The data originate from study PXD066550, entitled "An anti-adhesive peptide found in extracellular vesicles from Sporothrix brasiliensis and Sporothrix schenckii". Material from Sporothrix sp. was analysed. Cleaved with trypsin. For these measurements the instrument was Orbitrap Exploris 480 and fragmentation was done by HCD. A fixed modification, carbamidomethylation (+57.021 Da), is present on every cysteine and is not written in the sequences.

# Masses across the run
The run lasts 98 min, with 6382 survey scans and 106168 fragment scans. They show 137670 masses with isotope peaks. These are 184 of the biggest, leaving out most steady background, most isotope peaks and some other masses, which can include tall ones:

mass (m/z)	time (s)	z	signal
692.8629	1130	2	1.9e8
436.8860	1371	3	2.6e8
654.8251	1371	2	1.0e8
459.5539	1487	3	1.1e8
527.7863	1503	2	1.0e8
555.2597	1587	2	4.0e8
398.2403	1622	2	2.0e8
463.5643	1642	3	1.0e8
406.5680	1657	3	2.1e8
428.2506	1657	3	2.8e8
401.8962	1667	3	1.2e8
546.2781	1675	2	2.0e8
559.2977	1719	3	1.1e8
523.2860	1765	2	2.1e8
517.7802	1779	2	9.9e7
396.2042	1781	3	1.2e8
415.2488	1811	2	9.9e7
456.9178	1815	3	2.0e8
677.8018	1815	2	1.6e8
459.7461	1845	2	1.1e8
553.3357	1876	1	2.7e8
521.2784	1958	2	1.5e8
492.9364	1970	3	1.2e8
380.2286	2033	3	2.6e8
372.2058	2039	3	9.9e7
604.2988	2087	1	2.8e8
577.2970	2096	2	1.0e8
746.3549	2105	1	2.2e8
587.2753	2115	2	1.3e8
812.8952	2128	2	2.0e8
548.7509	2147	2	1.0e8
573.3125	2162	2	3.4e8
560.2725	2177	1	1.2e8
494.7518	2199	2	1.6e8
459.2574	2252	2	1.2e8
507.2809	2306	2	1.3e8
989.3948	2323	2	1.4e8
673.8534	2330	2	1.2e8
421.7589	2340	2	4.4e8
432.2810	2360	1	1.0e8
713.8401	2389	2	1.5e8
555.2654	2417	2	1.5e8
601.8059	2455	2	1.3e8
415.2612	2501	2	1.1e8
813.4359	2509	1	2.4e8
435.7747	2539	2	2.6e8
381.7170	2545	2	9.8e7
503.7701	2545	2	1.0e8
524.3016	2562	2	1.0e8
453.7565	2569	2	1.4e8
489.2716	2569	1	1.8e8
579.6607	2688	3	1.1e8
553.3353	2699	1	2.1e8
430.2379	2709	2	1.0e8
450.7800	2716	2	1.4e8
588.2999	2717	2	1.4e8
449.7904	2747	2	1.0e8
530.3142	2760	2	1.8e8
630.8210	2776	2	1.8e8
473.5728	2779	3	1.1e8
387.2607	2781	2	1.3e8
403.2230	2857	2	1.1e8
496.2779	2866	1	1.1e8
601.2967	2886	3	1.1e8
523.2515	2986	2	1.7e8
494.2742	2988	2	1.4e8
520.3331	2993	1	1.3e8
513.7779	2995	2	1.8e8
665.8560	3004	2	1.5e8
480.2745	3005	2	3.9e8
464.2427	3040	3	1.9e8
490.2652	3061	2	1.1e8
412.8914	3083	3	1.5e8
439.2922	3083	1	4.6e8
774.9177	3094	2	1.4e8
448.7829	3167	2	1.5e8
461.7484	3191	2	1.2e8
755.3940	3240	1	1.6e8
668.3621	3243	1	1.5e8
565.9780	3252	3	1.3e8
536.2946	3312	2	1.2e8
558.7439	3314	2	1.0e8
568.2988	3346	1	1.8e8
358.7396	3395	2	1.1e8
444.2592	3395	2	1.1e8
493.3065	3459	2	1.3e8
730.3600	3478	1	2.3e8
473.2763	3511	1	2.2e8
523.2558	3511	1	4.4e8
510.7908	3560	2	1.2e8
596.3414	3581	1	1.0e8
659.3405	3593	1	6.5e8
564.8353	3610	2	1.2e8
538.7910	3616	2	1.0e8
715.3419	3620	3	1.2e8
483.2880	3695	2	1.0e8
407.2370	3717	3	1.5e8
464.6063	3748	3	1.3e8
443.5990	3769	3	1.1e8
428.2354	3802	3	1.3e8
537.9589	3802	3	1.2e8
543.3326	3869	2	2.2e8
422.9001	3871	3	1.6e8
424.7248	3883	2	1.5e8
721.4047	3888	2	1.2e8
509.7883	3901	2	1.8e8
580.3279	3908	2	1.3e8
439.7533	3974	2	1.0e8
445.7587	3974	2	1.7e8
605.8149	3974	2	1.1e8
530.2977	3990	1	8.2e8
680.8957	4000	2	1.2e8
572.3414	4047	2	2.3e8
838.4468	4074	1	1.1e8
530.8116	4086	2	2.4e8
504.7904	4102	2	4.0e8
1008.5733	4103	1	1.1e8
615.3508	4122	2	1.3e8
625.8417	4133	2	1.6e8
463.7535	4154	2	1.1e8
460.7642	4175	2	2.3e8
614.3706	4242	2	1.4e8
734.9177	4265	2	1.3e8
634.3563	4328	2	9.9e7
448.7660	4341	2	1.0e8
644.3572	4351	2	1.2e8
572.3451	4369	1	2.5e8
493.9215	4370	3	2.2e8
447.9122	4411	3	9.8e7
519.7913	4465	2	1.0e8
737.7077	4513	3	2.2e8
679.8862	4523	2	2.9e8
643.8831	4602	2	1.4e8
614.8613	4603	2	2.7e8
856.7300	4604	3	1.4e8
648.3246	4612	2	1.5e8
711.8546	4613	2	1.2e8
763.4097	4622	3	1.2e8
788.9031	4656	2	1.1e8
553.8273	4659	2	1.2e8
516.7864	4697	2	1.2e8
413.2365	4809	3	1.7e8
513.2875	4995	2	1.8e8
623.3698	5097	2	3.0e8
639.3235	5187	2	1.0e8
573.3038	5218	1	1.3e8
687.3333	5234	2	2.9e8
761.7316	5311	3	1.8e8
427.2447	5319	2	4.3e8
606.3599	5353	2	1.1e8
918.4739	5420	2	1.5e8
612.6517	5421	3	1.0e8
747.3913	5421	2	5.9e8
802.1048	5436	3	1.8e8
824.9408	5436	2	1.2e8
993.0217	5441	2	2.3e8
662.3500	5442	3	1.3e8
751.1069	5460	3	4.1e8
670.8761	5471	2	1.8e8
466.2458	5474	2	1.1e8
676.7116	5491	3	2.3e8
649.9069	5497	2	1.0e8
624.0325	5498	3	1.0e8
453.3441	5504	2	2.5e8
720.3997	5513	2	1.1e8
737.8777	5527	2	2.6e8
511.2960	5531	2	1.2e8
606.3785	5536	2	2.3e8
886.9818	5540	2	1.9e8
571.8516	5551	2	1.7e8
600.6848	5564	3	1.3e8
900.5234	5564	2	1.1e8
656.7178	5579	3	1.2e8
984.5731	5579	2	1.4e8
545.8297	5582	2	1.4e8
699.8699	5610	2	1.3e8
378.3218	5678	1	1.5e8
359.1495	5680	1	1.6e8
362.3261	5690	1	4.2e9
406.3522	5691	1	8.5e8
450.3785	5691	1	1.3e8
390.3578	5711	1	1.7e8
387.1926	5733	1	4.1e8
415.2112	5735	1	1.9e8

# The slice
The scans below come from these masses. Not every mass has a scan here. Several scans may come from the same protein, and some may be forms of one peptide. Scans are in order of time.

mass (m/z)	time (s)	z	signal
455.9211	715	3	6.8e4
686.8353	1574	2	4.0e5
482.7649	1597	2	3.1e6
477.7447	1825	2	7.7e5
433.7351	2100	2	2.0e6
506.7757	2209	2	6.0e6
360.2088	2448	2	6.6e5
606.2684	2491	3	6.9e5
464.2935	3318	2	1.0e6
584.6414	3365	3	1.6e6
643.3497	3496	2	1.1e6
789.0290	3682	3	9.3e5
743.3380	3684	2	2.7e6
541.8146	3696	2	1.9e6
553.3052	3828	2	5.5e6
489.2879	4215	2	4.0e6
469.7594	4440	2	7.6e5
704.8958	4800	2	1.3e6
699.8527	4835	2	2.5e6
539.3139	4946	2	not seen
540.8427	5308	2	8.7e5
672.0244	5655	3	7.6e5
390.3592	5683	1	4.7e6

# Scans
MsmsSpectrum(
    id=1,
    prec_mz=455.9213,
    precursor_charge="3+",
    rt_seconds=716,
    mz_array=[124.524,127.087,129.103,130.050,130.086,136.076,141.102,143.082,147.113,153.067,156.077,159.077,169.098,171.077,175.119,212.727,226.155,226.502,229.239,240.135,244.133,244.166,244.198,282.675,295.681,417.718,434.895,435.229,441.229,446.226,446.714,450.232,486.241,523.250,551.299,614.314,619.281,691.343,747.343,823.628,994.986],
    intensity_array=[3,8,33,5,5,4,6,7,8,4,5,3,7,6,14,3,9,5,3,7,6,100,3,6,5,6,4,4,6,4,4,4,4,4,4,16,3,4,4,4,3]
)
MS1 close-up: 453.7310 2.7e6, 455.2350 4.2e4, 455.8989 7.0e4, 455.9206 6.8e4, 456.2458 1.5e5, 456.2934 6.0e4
Best candidate: unassigned

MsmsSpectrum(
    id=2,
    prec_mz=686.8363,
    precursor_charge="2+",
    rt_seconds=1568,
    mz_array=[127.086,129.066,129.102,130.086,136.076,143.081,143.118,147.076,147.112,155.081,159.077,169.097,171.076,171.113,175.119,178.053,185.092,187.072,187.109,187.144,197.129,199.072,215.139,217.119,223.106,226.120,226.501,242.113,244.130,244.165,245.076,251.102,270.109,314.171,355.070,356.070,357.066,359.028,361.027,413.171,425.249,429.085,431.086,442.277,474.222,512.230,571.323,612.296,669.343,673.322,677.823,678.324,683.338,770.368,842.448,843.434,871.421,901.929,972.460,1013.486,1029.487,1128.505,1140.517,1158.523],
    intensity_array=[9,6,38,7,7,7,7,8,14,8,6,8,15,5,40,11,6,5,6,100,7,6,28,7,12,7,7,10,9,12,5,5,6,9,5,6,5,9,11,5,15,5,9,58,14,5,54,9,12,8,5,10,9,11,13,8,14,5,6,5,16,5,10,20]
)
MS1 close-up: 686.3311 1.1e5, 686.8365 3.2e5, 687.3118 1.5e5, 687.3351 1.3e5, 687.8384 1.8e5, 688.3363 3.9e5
Best candidate: TIEGTTSAYNTSK
Confidence: confident
Source protein: Transcriptional regulator opi1 (OPI1, A0ABP0B2V3, Sporothrix eucalyptigena)
Fragment ions: {"y1 +K": 147.112, "y5": 612.296, "y6 +A": 683.338, "y7 +S": 770.368, "y8 +T": 871.421, "y9 +T": 972.460, "y10 +G": 1029.487, "y11 +E": 1158.523, "b2 +TI": 215.139, "y1-H2O": 129.102, "y1-NH3": 130.086, "y2-NH3": 217.119, "y11-H2O": 1140.517, "b2-H2O": 197.129, "a2": 187.144, "p-H2O++": 677.823, "p-NH3++": 678.324, "imm. Y": 136.076}

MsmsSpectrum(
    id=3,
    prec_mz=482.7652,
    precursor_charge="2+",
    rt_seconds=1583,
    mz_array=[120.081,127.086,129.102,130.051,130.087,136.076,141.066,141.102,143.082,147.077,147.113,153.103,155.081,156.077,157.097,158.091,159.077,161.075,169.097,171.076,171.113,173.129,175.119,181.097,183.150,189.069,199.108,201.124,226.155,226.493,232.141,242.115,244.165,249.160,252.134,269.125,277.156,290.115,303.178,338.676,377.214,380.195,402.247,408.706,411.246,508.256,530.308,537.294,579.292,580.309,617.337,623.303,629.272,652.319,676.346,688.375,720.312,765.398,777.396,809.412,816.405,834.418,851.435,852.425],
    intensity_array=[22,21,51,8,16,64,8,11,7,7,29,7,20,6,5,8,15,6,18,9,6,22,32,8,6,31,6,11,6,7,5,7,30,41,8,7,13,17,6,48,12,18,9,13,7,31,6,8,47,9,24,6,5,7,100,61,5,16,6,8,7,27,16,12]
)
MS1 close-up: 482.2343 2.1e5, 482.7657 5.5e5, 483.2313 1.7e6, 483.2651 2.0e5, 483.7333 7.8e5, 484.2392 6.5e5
Best candidate: LYASQVAGR
Confidence: confident
Source protein: short-chain 2-methylacyl-CoA dehydrogenase (SEUCBS140593_007700, A0ABP0CFA8, Sporothrix eucalyptigena)
Fragment ions: {"y1 +R": 175.119, "y2 +G": 232.141, "y3 +A": 303.178, "y4 +V": 402.247, "y5 +Q": 530.308, "y6 +S": 617.337, "y7 +A": 688.375, "y8 +Y": 851.435, "b2 +LY": 277.156, "y1-NH3": 158.091, "y8-NH3": 834.418, "a2": 249.160, "imm. Y": 136.076}
Another precursor seems to contribute: MGTPAMTTR (2+, m/z 483.23): b2 189.069, b3 290.115, y3 377.214, y4 508.256, y5 579.292, y6 676.346, y7 777.396

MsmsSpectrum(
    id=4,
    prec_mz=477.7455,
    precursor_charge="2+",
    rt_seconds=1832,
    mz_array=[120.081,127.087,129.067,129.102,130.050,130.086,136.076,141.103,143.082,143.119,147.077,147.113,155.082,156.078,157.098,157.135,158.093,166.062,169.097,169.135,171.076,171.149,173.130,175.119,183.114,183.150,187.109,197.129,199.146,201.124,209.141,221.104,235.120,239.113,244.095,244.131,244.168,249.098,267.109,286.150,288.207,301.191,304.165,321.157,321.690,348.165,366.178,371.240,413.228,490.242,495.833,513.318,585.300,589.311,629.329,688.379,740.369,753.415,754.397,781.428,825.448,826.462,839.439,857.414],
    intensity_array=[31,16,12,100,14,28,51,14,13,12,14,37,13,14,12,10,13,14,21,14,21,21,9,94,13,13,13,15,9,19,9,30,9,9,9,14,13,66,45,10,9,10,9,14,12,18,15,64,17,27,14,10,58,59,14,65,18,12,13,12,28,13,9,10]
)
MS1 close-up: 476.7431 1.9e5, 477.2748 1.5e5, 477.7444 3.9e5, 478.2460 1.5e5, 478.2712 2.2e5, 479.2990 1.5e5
Best candidate: EHVVWER
Confidence: confident
Source protein: Low-affinity phosphate transporter (PHO91, A0ABP0D0T1, Sporothrix eucalyptigena)
Fragment ions: {"y1 +R": 175.119, "y2 +E": 304.165, "y3 +W": 490.242, "y4 +V": 589.311, "y5 +V": 688.379, "y6++ +H": 413.228, "b2 +EH": 267.109, "b3 +V": 366.178, "y1-NH3": 158.093, "y2-H2O": 286.150, "b2-H2O": 249.098, "b3-H2O": 348.165, "a2": 239.113}

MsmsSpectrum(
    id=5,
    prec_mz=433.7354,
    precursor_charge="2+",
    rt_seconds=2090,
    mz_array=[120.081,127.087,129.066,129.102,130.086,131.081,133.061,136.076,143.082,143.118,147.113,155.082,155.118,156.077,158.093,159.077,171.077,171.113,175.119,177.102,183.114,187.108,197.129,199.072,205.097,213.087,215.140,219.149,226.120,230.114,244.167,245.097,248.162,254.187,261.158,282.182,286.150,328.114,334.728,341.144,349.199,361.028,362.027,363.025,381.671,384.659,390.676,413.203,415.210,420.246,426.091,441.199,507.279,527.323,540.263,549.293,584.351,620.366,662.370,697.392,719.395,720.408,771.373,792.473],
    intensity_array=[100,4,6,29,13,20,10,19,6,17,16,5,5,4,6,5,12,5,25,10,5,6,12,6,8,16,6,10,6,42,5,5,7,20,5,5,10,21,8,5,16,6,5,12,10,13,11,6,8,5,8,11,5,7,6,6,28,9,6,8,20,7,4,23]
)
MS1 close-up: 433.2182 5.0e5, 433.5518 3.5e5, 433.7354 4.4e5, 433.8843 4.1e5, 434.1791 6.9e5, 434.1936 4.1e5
Best candidate: FGLEATTK
Confidence: confident
Source protein: Rab GDP dissociation inhibitor (GDI1, A0ABP0D3S9, Sporothrix epigloea)
Fragment ions: {"y1 +K": 147.113, "y2 +T": 248.162, "y4 +AT": 420.246, "y5 +E": 549.293, "y6 +L": 662.370, "y7 +G": 719.395, "b2 +FG": 205.097, "y1-H2O": 129.102, "y1-NH3": 130.086, "a2": 177.102, "imm. F": 120.081}

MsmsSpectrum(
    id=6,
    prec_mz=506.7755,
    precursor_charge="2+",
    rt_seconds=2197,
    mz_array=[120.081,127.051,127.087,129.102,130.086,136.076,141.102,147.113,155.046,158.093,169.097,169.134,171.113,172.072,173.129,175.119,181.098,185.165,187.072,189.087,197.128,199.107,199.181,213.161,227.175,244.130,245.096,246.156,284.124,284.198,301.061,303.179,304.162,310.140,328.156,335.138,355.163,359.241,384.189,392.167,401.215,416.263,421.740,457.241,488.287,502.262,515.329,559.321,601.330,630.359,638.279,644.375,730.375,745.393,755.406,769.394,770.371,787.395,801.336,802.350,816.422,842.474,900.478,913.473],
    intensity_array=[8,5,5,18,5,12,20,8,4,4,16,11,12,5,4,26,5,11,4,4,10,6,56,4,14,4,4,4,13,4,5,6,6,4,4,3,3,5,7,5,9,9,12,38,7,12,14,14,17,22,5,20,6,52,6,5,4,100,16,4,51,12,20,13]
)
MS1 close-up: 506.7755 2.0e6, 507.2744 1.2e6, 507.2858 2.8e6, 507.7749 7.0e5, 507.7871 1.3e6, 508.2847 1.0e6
Best candidate: VPADAAEALR
Confidence: confident
Source protein: Rab GDP dissociation inhibitor (GDI1, A0ABP0D3S9, Sporothrix epigloea)
Fragment ions: {"y1 +R": 175.119, "y3 +AL": 359.241, "y4 +E": 488.287, "y5 +A": 559.321, "y6 +A": 630.359, "y8 +AD": 816.422, "y9 +P": 913.473, "y9++": 457.241, "b2 +VP": 197.128, "y1-NH3": 158.093, "a2": 169.134, "int(PAD)": 284.124, "int(PADA)": 355.163}

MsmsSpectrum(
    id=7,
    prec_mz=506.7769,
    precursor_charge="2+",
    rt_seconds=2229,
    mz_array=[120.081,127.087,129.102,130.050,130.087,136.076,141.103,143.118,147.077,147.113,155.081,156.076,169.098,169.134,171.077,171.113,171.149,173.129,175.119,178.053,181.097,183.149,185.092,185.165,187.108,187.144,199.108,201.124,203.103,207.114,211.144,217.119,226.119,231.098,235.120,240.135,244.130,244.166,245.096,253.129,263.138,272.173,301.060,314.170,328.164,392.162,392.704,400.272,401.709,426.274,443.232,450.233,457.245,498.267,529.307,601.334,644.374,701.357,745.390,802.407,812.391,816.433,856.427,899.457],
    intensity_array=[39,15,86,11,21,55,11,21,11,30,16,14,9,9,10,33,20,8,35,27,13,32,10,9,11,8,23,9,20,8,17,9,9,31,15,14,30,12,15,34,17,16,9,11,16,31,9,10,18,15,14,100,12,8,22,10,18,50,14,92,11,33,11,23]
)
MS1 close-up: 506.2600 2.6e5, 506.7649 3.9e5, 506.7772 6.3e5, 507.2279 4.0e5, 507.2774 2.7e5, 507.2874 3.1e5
The same precursor as scan 6. Shared peaks include that scan's y1, y8 and y9++.
Best candidate: VPADAAEALR
Confidence: likely
Source protein: Rab GDP dissociation inhibitor (GDI1, A0ABP0D3S9, Sporothrix epigloea), if the peptide is right
Fragment ions: {"y1 +R": 175.119, "y7": 745.390, "y8 +A": 816.433, "y9++ +P": 457.245, "a2": 169.134, "p-NH3++": 498.267}

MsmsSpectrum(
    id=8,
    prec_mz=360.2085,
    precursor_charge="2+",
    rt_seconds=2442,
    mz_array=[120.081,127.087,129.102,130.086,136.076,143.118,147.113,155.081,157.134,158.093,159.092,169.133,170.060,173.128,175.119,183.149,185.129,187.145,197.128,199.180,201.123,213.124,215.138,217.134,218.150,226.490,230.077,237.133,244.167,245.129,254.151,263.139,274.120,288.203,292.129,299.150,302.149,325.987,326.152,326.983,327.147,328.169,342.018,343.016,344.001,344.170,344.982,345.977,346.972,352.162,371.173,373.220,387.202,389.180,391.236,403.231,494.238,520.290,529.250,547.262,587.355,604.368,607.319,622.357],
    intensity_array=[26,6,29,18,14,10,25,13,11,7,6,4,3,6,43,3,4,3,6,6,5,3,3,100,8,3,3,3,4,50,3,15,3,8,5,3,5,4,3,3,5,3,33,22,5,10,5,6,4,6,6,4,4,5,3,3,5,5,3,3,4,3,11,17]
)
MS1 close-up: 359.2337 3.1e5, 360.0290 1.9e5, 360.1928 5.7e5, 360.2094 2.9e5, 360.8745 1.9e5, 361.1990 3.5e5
Best candidate: PGFSIAK
Confidence: confident
Source protein: short-chain 2-methylacyl-CoA dehydrogenase (SEUCBS140593_007700, A0ABP0CFA8, Sporothrix eucalyptigena)
Fragment ions: {"y1 +K": 147.113, "y2 +A": 218.150, "y6": 622.357, "b2 +PG": 155.081, "b3 +F": 302.149, "b4 +S": 389.180, "y1-H2O": 129.102, "y1-NH3": 130.086, "y2-NH3": 201.123, "b4-H2O": 371.173, "a2": 127.087, "int(GFS-H2O)": 274.120, "int(GFS)": 292.129, "imm. F": 120.081}

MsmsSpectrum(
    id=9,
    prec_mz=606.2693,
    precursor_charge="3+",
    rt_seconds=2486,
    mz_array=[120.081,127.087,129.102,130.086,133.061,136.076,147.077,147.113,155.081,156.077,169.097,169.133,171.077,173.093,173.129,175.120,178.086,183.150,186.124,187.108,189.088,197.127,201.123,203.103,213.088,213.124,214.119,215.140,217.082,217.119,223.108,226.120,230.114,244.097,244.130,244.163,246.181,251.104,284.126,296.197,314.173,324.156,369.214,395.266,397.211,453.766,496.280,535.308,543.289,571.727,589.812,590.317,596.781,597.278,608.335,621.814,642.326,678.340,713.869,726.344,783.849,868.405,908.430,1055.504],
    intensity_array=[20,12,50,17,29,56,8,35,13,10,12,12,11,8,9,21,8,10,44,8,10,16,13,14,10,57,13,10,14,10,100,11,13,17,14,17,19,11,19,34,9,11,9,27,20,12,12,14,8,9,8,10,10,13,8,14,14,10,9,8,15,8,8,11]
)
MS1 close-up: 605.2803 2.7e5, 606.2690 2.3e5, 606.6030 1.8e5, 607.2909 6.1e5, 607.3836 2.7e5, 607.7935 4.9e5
Best candidate: SYDATSHFETTTDDVK
Confidence: confident
Source protein: Rab GDP dissociation inhibitor (GDI1, A0ABP0D3S9, Sporothrix epigloea)
Fragment ions: {"y1 +K": 147.113, "y2 +V": 246.181, "y6": 678.340, "y8 +ET": 908.430, "y9 +F": 1055.504, "y10++ +H": 596.781, "y13++ +ATS": 726.344, "y14++ +D": 783.849, "b2 +SY": 251.104, "y1-H2O": 129.102, "y1-NH3": 130.086, "a2": 223.108, "imm. F": 120.081, "imm. Y": 136.076, "y10++ M+1": 597.278}

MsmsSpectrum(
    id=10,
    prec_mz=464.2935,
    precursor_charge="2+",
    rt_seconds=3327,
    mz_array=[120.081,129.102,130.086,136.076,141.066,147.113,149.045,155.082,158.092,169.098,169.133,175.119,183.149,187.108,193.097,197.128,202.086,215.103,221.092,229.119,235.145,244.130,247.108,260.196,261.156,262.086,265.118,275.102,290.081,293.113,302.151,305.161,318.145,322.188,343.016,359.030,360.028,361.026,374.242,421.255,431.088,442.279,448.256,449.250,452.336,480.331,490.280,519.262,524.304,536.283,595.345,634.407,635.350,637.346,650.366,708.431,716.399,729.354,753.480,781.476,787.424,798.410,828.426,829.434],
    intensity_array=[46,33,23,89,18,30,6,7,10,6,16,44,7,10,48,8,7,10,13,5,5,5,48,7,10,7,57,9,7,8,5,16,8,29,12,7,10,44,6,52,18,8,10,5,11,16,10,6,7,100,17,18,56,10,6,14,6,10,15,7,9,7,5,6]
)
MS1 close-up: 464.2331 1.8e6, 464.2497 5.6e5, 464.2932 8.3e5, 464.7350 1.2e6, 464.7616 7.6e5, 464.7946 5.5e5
Best candidate: KVLPPAFR
Confidence: unlikely
Source protein: Amino acid permease/ SLC12A domain-containing protein (SEUCBS140593_008964, A0ABP0CQX6, Sporothrix eucalyptigena), if the peptide is right
Fragment ions: {"y1 +R": 175.119, "y2 +F": 322.188, "y4 +PA": 490.280, "b7": 753.480, "y1-NH3": 158.092, "y2-NH3": 305.161, "imm. F": 120.081}
Another precursor seems to contribute: EYVDVFR (2+, m/z 464.23): b2 293.113, y3 421.255, y4 536.283, y5 635.350, y6 798.410

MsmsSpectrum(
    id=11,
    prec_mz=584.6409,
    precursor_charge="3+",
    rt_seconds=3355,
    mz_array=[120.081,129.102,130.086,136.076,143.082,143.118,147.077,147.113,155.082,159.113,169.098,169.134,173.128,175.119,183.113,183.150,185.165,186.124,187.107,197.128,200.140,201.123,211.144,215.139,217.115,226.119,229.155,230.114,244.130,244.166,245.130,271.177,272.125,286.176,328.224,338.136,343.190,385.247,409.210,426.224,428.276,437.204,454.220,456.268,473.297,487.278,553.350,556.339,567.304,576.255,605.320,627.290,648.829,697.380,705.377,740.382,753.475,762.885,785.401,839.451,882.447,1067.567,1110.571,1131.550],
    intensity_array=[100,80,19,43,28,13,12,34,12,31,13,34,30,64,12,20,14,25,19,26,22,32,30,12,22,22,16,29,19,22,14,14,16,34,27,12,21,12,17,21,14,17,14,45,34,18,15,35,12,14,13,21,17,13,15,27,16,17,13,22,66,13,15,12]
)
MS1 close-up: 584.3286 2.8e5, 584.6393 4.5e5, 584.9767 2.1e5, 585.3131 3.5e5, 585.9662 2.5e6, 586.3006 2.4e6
Best candidate: AAETGLVDGVVLSNHGGR
Confidence: confident
Source protein: L-lactate dehydrogenase (Cytochrome) (SEUCBS140593_003190, A0ABP0BDV2, Sporothrix eucalyptigena)
Fragment ions: {"y1 +R": 175.119, "y4 +HGG": 426.224, "y6 +SN": 627.290, "y7 +L": 740.382, "y8 +V": 839.451, "y11 +DGV": 1110.571, "y12++ +V": 605.320, "b2 +AA": 143.082, "b3 +E": 272.125, "a3": 244.130}

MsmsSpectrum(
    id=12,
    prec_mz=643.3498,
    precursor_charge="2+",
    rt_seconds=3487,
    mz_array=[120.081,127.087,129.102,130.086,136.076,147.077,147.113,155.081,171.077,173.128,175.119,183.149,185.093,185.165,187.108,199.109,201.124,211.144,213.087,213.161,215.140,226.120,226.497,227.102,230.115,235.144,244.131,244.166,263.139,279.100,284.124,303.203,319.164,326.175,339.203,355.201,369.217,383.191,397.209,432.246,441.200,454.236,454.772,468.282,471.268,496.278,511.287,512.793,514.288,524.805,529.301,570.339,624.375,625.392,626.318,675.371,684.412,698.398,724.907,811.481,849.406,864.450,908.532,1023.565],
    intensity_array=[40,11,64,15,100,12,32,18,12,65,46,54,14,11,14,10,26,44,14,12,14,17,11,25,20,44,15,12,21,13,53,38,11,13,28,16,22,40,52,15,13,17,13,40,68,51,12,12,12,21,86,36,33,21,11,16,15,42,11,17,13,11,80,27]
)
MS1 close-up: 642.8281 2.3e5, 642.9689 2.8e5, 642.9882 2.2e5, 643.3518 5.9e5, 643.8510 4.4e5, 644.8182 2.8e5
Best candidate: VYDPLQVPAQR
Confidence: confident
Source protein: L-lactate dehydrogenase (Cytochrome) (SEUCBS140593_003190, A0ABP0BDV2, Sporothrix eucalyptigena)
Fragment ions: {"y1 +R": 175.119, "y4 +PAQ": 471.268, "y5 +V": 570.339, "y6 +Q": 698.398, "y7 +L": 811.481, "y8 +P": 908.532, "y8++": 454.772, "y9 +D": 1023.565, "b2 +VY": 263.139, "y4-NH3": 454.236, "a2": 235.144, "int(DPL)": 326.175, "int(PLQ)": 339.203, "imm. Y": 136.076}

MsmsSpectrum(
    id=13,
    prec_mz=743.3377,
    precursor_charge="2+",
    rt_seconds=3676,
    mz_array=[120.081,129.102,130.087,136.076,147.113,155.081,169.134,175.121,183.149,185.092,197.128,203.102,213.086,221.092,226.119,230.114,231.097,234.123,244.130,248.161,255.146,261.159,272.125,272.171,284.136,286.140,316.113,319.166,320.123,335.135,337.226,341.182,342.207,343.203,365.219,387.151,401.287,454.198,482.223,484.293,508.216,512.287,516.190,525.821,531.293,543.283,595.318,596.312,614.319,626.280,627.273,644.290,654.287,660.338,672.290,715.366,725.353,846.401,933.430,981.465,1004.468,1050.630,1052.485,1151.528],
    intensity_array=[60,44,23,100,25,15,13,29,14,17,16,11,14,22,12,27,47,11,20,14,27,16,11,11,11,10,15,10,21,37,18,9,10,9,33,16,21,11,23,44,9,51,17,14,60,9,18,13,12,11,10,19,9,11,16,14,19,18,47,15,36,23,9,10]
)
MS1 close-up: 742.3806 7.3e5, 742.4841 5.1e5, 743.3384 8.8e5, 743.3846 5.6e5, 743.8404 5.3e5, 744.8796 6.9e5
Best candidate: YGNFASGEEPWTK
Confidence: confident
Source protein: Rab GDP dissociation inhibitor (GDI1, A0ABP0D3S9, Sporothrix epigloea)
Fragment ions: {"y1 +K": 147.113, "y2 +T": 248.161, "y4 +PW": 531.293, "y5 +E": 660.338, "y7 +GE": 846.401, "y8 +S": 933.430, "y9 +A": 1004.468, "y10 +F": 1151.528, "b2 +YG": 221.092, "b3 +N": 335.135, "y1-H2O": 129.102, "y1-NH3": 130.087, "int(GEE)": 316.113, "imm. F": 120.081, "imm. Y": 136.076}

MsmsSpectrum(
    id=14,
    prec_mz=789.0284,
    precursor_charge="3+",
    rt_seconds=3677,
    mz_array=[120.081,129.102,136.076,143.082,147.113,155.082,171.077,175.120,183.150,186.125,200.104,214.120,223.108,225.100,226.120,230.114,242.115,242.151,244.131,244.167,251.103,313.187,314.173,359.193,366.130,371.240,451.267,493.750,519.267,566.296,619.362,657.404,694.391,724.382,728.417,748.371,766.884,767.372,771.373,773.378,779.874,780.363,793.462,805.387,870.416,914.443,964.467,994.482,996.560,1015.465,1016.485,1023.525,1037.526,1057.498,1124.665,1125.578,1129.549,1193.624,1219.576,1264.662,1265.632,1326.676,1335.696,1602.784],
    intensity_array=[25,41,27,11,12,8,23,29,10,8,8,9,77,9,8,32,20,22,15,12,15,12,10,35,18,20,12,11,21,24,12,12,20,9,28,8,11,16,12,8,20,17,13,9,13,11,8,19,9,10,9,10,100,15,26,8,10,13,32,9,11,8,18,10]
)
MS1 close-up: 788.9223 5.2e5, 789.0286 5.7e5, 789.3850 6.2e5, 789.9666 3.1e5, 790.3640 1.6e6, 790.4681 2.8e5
Best candidate: SYDATSHFETTTDDVKDIYR with an M+1 precursor
Confidence: confident
Source protein: Rab GDP dissociation inhibitor (GDI1, A0ABP0D3S9, Sporothrix epigloea)
Fragment ions: {"y1 +R": 175.120, "y3 +IY": 451.267, "y4 +D": 566.296, "y5 +K": 694.391, "y6 +V": 793.462, "y8 +DD": 1023.525, "y11 +TTT": 1326.676, "y13 +FE": 1602.784, "y14++ +H": 870.416, "y16++ +TS": 964.467, "y18++ +DA": 1057.498, "b2 +SY": 251.103, "b3 +D": 366.130, "a2": 223.108, "imm. F": 120.081, "imm. Y": 136.076}

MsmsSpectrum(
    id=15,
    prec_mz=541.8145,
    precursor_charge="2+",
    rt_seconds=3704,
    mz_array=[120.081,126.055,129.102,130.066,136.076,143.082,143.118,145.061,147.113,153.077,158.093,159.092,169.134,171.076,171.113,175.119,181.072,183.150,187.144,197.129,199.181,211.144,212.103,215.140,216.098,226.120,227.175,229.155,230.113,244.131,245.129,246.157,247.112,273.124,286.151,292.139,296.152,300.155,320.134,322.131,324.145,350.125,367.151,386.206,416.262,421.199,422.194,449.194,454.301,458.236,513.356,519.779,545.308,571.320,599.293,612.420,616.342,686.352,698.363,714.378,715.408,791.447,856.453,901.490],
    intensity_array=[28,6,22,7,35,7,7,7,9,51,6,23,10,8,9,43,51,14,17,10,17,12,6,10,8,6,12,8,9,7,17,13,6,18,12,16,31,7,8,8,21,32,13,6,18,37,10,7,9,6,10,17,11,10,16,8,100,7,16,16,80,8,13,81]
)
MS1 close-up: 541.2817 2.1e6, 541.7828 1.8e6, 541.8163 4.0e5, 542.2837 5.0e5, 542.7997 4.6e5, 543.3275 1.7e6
Best candidate: LLAVDLPEGR
Confidence: probable
Source protein: Pre-mRNA-splicing factor cwc22 (CWC22, A0ABP0CVC0, Sporothrix eucalyptigena)
Fragment ions: {"y1 +R": 175.119, "y4 +PEG": 458.236, "y5 +L": 571.320, "y6 +D": 686.352, "y8 +AV": 856.453, "b2 +LL": 227.175, "y1-NH3": 158.093, "a2": 199.181}

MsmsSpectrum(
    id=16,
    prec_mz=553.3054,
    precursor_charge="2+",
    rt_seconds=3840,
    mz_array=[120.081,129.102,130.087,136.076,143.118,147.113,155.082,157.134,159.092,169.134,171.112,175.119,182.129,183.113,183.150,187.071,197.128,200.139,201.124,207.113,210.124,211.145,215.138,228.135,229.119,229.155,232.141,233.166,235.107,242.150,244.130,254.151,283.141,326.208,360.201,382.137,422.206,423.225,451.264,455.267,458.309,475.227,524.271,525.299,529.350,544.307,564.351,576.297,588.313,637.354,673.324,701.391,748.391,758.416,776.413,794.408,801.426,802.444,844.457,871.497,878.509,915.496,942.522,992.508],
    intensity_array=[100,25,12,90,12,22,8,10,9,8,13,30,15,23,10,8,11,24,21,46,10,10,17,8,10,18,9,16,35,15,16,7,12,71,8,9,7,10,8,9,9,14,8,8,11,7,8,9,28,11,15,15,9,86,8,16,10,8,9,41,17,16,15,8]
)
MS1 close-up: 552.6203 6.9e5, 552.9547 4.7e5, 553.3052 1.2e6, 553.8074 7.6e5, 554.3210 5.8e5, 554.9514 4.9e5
Best candidate: YAIGLLNEGR
Confidence: confident
Source protein: short-chain 2-methylacyl-CoA dehydrogenase (SEUCBS140593_007700, A0ABP0CFA8, Sporothrix eucalyptigena)
Fragment ions: {"y1 +R": 175.119, "y2 +G": 232.141, "y4 +NE": 475.227, "y5 +L": 588.313, "y6 +L": 701.391, "y7 +G": 758.416, "y8 +I": 871.497, "y9 +A": 942.522, "b2 +YA": 235.107, "a2": 207.113, "p-H2O++": 544.307, "int(AIG)": 242.150, "imm. Y": 136.076}

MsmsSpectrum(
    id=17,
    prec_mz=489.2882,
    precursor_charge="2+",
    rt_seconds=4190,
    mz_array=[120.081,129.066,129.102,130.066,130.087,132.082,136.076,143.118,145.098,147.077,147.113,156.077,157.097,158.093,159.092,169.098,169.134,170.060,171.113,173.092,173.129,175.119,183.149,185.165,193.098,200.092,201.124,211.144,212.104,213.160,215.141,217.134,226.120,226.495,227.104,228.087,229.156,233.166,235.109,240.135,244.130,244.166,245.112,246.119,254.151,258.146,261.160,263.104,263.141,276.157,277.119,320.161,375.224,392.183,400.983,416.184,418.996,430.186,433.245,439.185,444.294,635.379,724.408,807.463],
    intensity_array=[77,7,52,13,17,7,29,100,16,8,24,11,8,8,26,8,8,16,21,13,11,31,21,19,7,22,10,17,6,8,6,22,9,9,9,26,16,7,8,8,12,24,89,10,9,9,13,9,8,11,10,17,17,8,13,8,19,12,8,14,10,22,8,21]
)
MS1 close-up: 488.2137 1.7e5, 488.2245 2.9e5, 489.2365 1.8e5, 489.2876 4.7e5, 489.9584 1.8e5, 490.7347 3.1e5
Best candidate: GITAFLVEK
Confidence: confident
Source protein: short-chain 2-methylacyl-CoA dehydrogenase (SEUCBS140593_007700, A0ABP0CFA8, Sporothrix eucalyptigena)
Fragment ions: {"y1 +K": 147.113, "y2 +E": 276.157, "y3 +V": 375.224, "y5 +FL": 635.379, "y7 +TA": 807.463, "b2 +GI": 171.113, "y1-H2O": 129.102, "y1-NH3": 130.087, "y2-H2O": 258.146, "b3-H2O": 254.151, "a2": 143.118, "a3": 244.166, "int(TAF)": 320.161, "int(ITAF)": 433.245, "imm. F": 120.081}

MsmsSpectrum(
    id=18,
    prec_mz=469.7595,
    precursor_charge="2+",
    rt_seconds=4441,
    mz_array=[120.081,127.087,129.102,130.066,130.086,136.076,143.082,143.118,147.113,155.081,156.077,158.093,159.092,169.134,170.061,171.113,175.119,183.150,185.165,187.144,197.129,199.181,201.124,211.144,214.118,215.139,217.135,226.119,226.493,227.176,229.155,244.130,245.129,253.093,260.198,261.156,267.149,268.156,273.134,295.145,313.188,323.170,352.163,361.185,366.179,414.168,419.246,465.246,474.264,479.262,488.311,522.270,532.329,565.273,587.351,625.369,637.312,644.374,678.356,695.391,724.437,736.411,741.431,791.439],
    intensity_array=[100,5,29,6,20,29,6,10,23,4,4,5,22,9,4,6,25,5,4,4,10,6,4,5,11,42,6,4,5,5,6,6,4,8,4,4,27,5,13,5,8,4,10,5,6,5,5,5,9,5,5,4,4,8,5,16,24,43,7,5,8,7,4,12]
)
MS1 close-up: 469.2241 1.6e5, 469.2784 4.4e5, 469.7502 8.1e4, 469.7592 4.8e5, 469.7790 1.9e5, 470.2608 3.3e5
Best candidate: FFGLIGER
Confidence: confident
Source protein: Pre-mRNA-splicing factor cwc22 (CWC22, A0ABP0CVC0, Sporothrix eucalyptigena)
Fragment ions: {"y1 +R": 175.119, "y3 +GE": 361.185, "y4 +I": 474.264, "y5 +L": 587.351, "y6 +G": 644.374, "y7 +F": 791.439, "b2 +FF": 295.145, "b3 +G": 352.163, "b4 +L": 465.246, "y1-NH3": 158.093, "a2": 267.149, "imm. F": 120.081}

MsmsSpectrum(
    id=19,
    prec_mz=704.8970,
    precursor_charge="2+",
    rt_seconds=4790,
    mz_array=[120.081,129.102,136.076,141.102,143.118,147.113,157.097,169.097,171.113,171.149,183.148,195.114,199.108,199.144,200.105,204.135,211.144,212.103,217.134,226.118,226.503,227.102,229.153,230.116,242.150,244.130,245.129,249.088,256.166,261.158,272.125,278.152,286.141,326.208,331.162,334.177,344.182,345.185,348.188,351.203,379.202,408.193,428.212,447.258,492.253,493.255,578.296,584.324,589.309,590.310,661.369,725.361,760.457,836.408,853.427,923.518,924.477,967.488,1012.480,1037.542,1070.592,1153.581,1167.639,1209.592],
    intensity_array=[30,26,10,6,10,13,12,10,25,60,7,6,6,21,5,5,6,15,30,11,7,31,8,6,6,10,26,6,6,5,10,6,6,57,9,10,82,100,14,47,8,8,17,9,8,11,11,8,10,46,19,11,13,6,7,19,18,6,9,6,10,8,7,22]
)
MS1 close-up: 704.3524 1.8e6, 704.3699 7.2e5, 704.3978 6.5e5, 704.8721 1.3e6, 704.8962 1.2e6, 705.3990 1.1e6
Best candidate: VAAPFYVTATALGK
Confidence: probable
Source protein: L-lactate dehydrogenase (Cytochrome) (SEUCBS140593_003190, A0ABP0BDV2, Sporothrix eucalyptigena)
Fragment ions: {"y1 +K": 147.113, "y2 +G": 204.135, "y8": 760.457, "y9 +Y": 923.518, "y10 +F": 1070.592, "y11 +P": 1167.639, "y11++": 584.324, "b2 +VA": 171.113, "b3 +A": 242.150, "y1-H2O": 129.102, "a2": 143.118, "imm. F": 120.081, "imm. Y": 136.076}

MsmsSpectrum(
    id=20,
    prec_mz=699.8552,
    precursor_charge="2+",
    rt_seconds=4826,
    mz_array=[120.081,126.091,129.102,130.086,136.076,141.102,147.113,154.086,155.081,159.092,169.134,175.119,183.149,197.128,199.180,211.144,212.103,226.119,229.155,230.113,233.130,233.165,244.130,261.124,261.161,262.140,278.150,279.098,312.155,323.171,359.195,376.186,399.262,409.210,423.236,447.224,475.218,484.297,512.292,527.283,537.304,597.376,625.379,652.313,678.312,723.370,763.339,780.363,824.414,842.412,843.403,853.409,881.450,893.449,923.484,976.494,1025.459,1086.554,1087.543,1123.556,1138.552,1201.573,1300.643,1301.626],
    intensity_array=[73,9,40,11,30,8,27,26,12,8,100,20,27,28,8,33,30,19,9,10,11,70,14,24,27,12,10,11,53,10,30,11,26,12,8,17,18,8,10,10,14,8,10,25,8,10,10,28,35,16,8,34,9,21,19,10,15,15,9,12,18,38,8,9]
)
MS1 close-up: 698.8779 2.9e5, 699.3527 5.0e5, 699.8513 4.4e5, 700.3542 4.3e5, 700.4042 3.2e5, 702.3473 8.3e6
Best candidate: FIIGDPSYFPN(deam)K
Confidence: confident
Source protein: a variant or close relative of Rab GDP dissociation inhibitor (GDI1, A0ABP0D3S9, Sporothrix epigloea)
Fragment ions: {"y1 +K": 147.113, "y2 +N(deam)": 262.140, "y3 +P": 359.195, "y7": 853.409, "y9 +GD": 1025.459, "y10 +I": 1138.552, "b2 +FI": 261.161, "b8": 893.449, "y1-H2O": 129.102, "y1-NH3": 130.086, "y2-H2O": 244.130, "a2": 233.165, "imm. F": 120.081, "imm. Y": 136.076}

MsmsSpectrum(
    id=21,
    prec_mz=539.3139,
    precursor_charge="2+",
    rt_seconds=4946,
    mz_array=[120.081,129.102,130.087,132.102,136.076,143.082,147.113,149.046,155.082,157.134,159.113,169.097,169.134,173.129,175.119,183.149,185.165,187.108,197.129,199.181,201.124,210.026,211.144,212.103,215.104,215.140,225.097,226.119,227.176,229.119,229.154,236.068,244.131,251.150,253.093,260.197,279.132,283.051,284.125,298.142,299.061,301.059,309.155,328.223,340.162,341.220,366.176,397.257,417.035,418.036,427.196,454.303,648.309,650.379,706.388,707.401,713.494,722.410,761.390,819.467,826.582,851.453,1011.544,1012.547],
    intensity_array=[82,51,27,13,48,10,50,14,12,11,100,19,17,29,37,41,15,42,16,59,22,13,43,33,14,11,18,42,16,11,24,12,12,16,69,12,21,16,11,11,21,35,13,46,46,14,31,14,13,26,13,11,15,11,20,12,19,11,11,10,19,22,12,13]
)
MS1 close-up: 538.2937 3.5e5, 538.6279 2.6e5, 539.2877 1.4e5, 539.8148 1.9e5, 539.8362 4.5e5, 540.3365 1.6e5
Best candidate: LIEVLDFTK
Confidence: possible
Source protein: Uncharacterized protein (SEPCBS57363_000025, A0ABP0D435, Sporothrix epigloea), if the peptide is right
Fragment ions: {"y1 +K": 147.113, "y6": 722.410, "y7 +E": 851.453, "b2 +LI": 227.176, "y1-H2O": 129.102, "y1-NH3": 130.087, "a2": 199.181, "a3": 328.223, "imm. F": 120.081}
Another precursor seems to contribute: DHLLLNLLK (2+, m/z 539.84): b2 253.093, y2 260.197, b3 366.176, b6 706.388, y6 713.494, b7 819.467, y7 826.582

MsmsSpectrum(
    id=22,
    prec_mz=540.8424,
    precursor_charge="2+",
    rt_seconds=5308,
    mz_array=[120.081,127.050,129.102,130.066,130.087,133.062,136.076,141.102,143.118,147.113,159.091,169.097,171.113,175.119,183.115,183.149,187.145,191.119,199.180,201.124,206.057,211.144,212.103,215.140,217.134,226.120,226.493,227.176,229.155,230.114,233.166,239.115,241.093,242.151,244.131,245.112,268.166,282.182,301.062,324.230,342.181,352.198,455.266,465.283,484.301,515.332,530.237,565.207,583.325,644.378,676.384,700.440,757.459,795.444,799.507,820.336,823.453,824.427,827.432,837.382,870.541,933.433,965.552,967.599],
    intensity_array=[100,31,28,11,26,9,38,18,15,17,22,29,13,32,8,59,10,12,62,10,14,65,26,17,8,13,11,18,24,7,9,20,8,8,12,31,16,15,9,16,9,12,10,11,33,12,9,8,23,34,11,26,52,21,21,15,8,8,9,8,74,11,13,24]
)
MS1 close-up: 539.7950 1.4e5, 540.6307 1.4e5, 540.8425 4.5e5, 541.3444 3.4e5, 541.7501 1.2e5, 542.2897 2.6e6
Best candidate: LPAVGELLLR
Confidence: likely
Source protein: Pre-mRNA-splicing factor cwc22 (CWC22, A0ABP0CVC0, Sporothrix eucalyptigena), if the peptide is right
Fragment ions: {"y1 +R": 175.119, "y6": 700.440, "y7 +V": 799.507, "y8 +A": 870.541, "y9 +P": 967.599, "y9++": 484.301, "b2 +LP": 211.144, "b3 +A": 282.182, "a2": 183.149, "int(PAV)": 268.166}

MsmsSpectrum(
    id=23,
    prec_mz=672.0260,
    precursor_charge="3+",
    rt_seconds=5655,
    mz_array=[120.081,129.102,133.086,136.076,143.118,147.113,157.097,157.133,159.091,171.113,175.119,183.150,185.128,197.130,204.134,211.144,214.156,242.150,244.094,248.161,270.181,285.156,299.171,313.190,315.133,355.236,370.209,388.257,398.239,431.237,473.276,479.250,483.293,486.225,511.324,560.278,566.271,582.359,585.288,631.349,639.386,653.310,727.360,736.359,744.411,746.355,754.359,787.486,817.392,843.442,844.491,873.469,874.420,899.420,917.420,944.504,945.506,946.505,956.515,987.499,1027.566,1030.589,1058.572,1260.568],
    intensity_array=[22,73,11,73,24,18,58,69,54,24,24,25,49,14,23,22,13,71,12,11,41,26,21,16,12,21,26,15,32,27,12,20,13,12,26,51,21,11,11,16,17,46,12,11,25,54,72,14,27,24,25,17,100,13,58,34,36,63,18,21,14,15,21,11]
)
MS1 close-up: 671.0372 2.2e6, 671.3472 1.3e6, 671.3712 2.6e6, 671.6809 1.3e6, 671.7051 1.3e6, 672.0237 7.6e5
Best candidate: IGIAAQMTGLALGAWENAAR
Confidence: confident
Source protein: short-chain 2-methylacyl-CoA dehydrogenase (SEUCBS140593_007700, A0ABP0CFA8, Sporothrix eucalyptigena)
Fragment ions: {"y1 +R": 175.119, "y4 +NAA": 431.237, "y5 +E": 560.278, "y6 +W": 746.355, "y7 +A": 817.392, "y8 +G": 874.420, "y9 +L": 987.499, "b2 +IG": 171.113, "b4 +IA": 355.236, "b9": 843.442, "b10 +L": 956.515, "b11 +A": 1027.566, "a2": 143.118, "int(GIA)": 242.150, "int(ENA)": 315.133, "imm. W": 159.091}

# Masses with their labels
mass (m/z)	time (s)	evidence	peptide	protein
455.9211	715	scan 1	unknown	-
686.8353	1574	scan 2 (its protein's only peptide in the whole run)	TIEGTTSAYNTSK	OPI1 (rests on one peptide)
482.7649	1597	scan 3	LYASQVAGR	short-chain 2-methylacyl-CoA dehydrogenase (A0ABP0CFA8)
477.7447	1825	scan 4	EHVVWER	PHO91
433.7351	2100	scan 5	FGLEATTK	GDI1
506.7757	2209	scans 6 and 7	VPADAAEALR	GDI1
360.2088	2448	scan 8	PGFSIAK	short-chain 2-methylacyl-CoA dehydrogenase (A0ABP0CFA8)
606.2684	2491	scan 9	SYDATSHFETTTDDVK	GDI1
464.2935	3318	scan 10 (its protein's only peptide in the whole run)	KVLPPAFR (only a guess)	Amino acid permease/ SLC12A domain-containing protein (A0ABP0CQX6), if the peptide is right (rests on one peptide)
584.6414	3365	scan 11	AAETGLVDGVVLSNHGGR	L-lactate dehydrogenase (Cytochrome) (A0ABP0BDV2)
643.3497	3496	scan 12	VYDPLQVPAQR	L-lactate dehydrogenase (Cytochrome) (A0ABP0BDV2)
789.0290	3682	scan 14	SYDATSHFETTTDDVKDIYR with an M+1 precursor	GDI1
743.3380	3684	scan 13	YGNFASGEEPWTK	GDI1
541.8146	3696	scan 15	LLAVDLPEGR	CWC22
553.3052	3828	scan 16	YAIGLLNEGR	short-chain 2-methylacyl-CoA dehydrogenase (A0ABP0CFA8)
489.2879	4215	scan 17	GITAFLVEK	short-chain 2-methylacyl-CoA dehydrogenase (A0ABP0CFA8)
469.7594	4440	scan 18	FFGLIGER	CWC22
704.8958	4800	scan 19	VAAPFYVTATALGK	L-lactate dehydrogenase (Cytochrome) (A0ABP0BDV2)
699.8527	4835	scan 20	FIIGDPSYFPN(deam)K	a variant or close relative of GDI1
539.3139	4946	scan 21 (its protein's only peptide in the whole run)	LIEVLDFTK (uncertain)	Uncharacterized protein (A0ABP0D435), if the peptide is right (rests on one peptide)
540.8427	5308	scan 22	LPAVGELLLR (uncertain)	CWC22, if the peptide is right
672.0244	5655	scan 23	IGIAAQMTGLALGAWENAAR	short-chain 2-methylacyl-CoA dehydrogenase (A0ABP0CFA8)
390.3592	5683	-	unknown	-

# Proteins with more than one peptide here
- Scans 3, 8, 16, 17 and 23: 5 peptides of short-chain 2-methylacyl-CoA dehydrogenase (SEUCBS140593_007700, A0ABP0CFA8, Sporothrix eucalyptigena). These scans cover residues 238-246, 249-255, 292-321 and 380-388 of its 442 residues.
- Scans 5, 6, 9, 13, 14 and 20: 6 peptides of Rab GDP dissociation inhibitor (GDI1, A0ABP0D3S9, Sporothrix epigloea) or of its close relatives. Scan 7 may belong here too.
- Scans 11, 12 and 19: 3 peptides of L-lactate dehydrogenase (Cytochrome) (SEUCBS140593_003190, A0ABP0BDV2, Sporothrix eucalyptigena). These scans cover residues 184-197, 357-374 and 497-507 of its 511 residues.
- Scans 15 and 18: 2 peptides of Pre-mRNA-splicing factor cwc22 (CWC22, A0ABP0CVC0, Sporothrix eucalyptigena). These scans cover residues 460-469 and 490-497 of its 907 residues. Scan 22 may belong here too.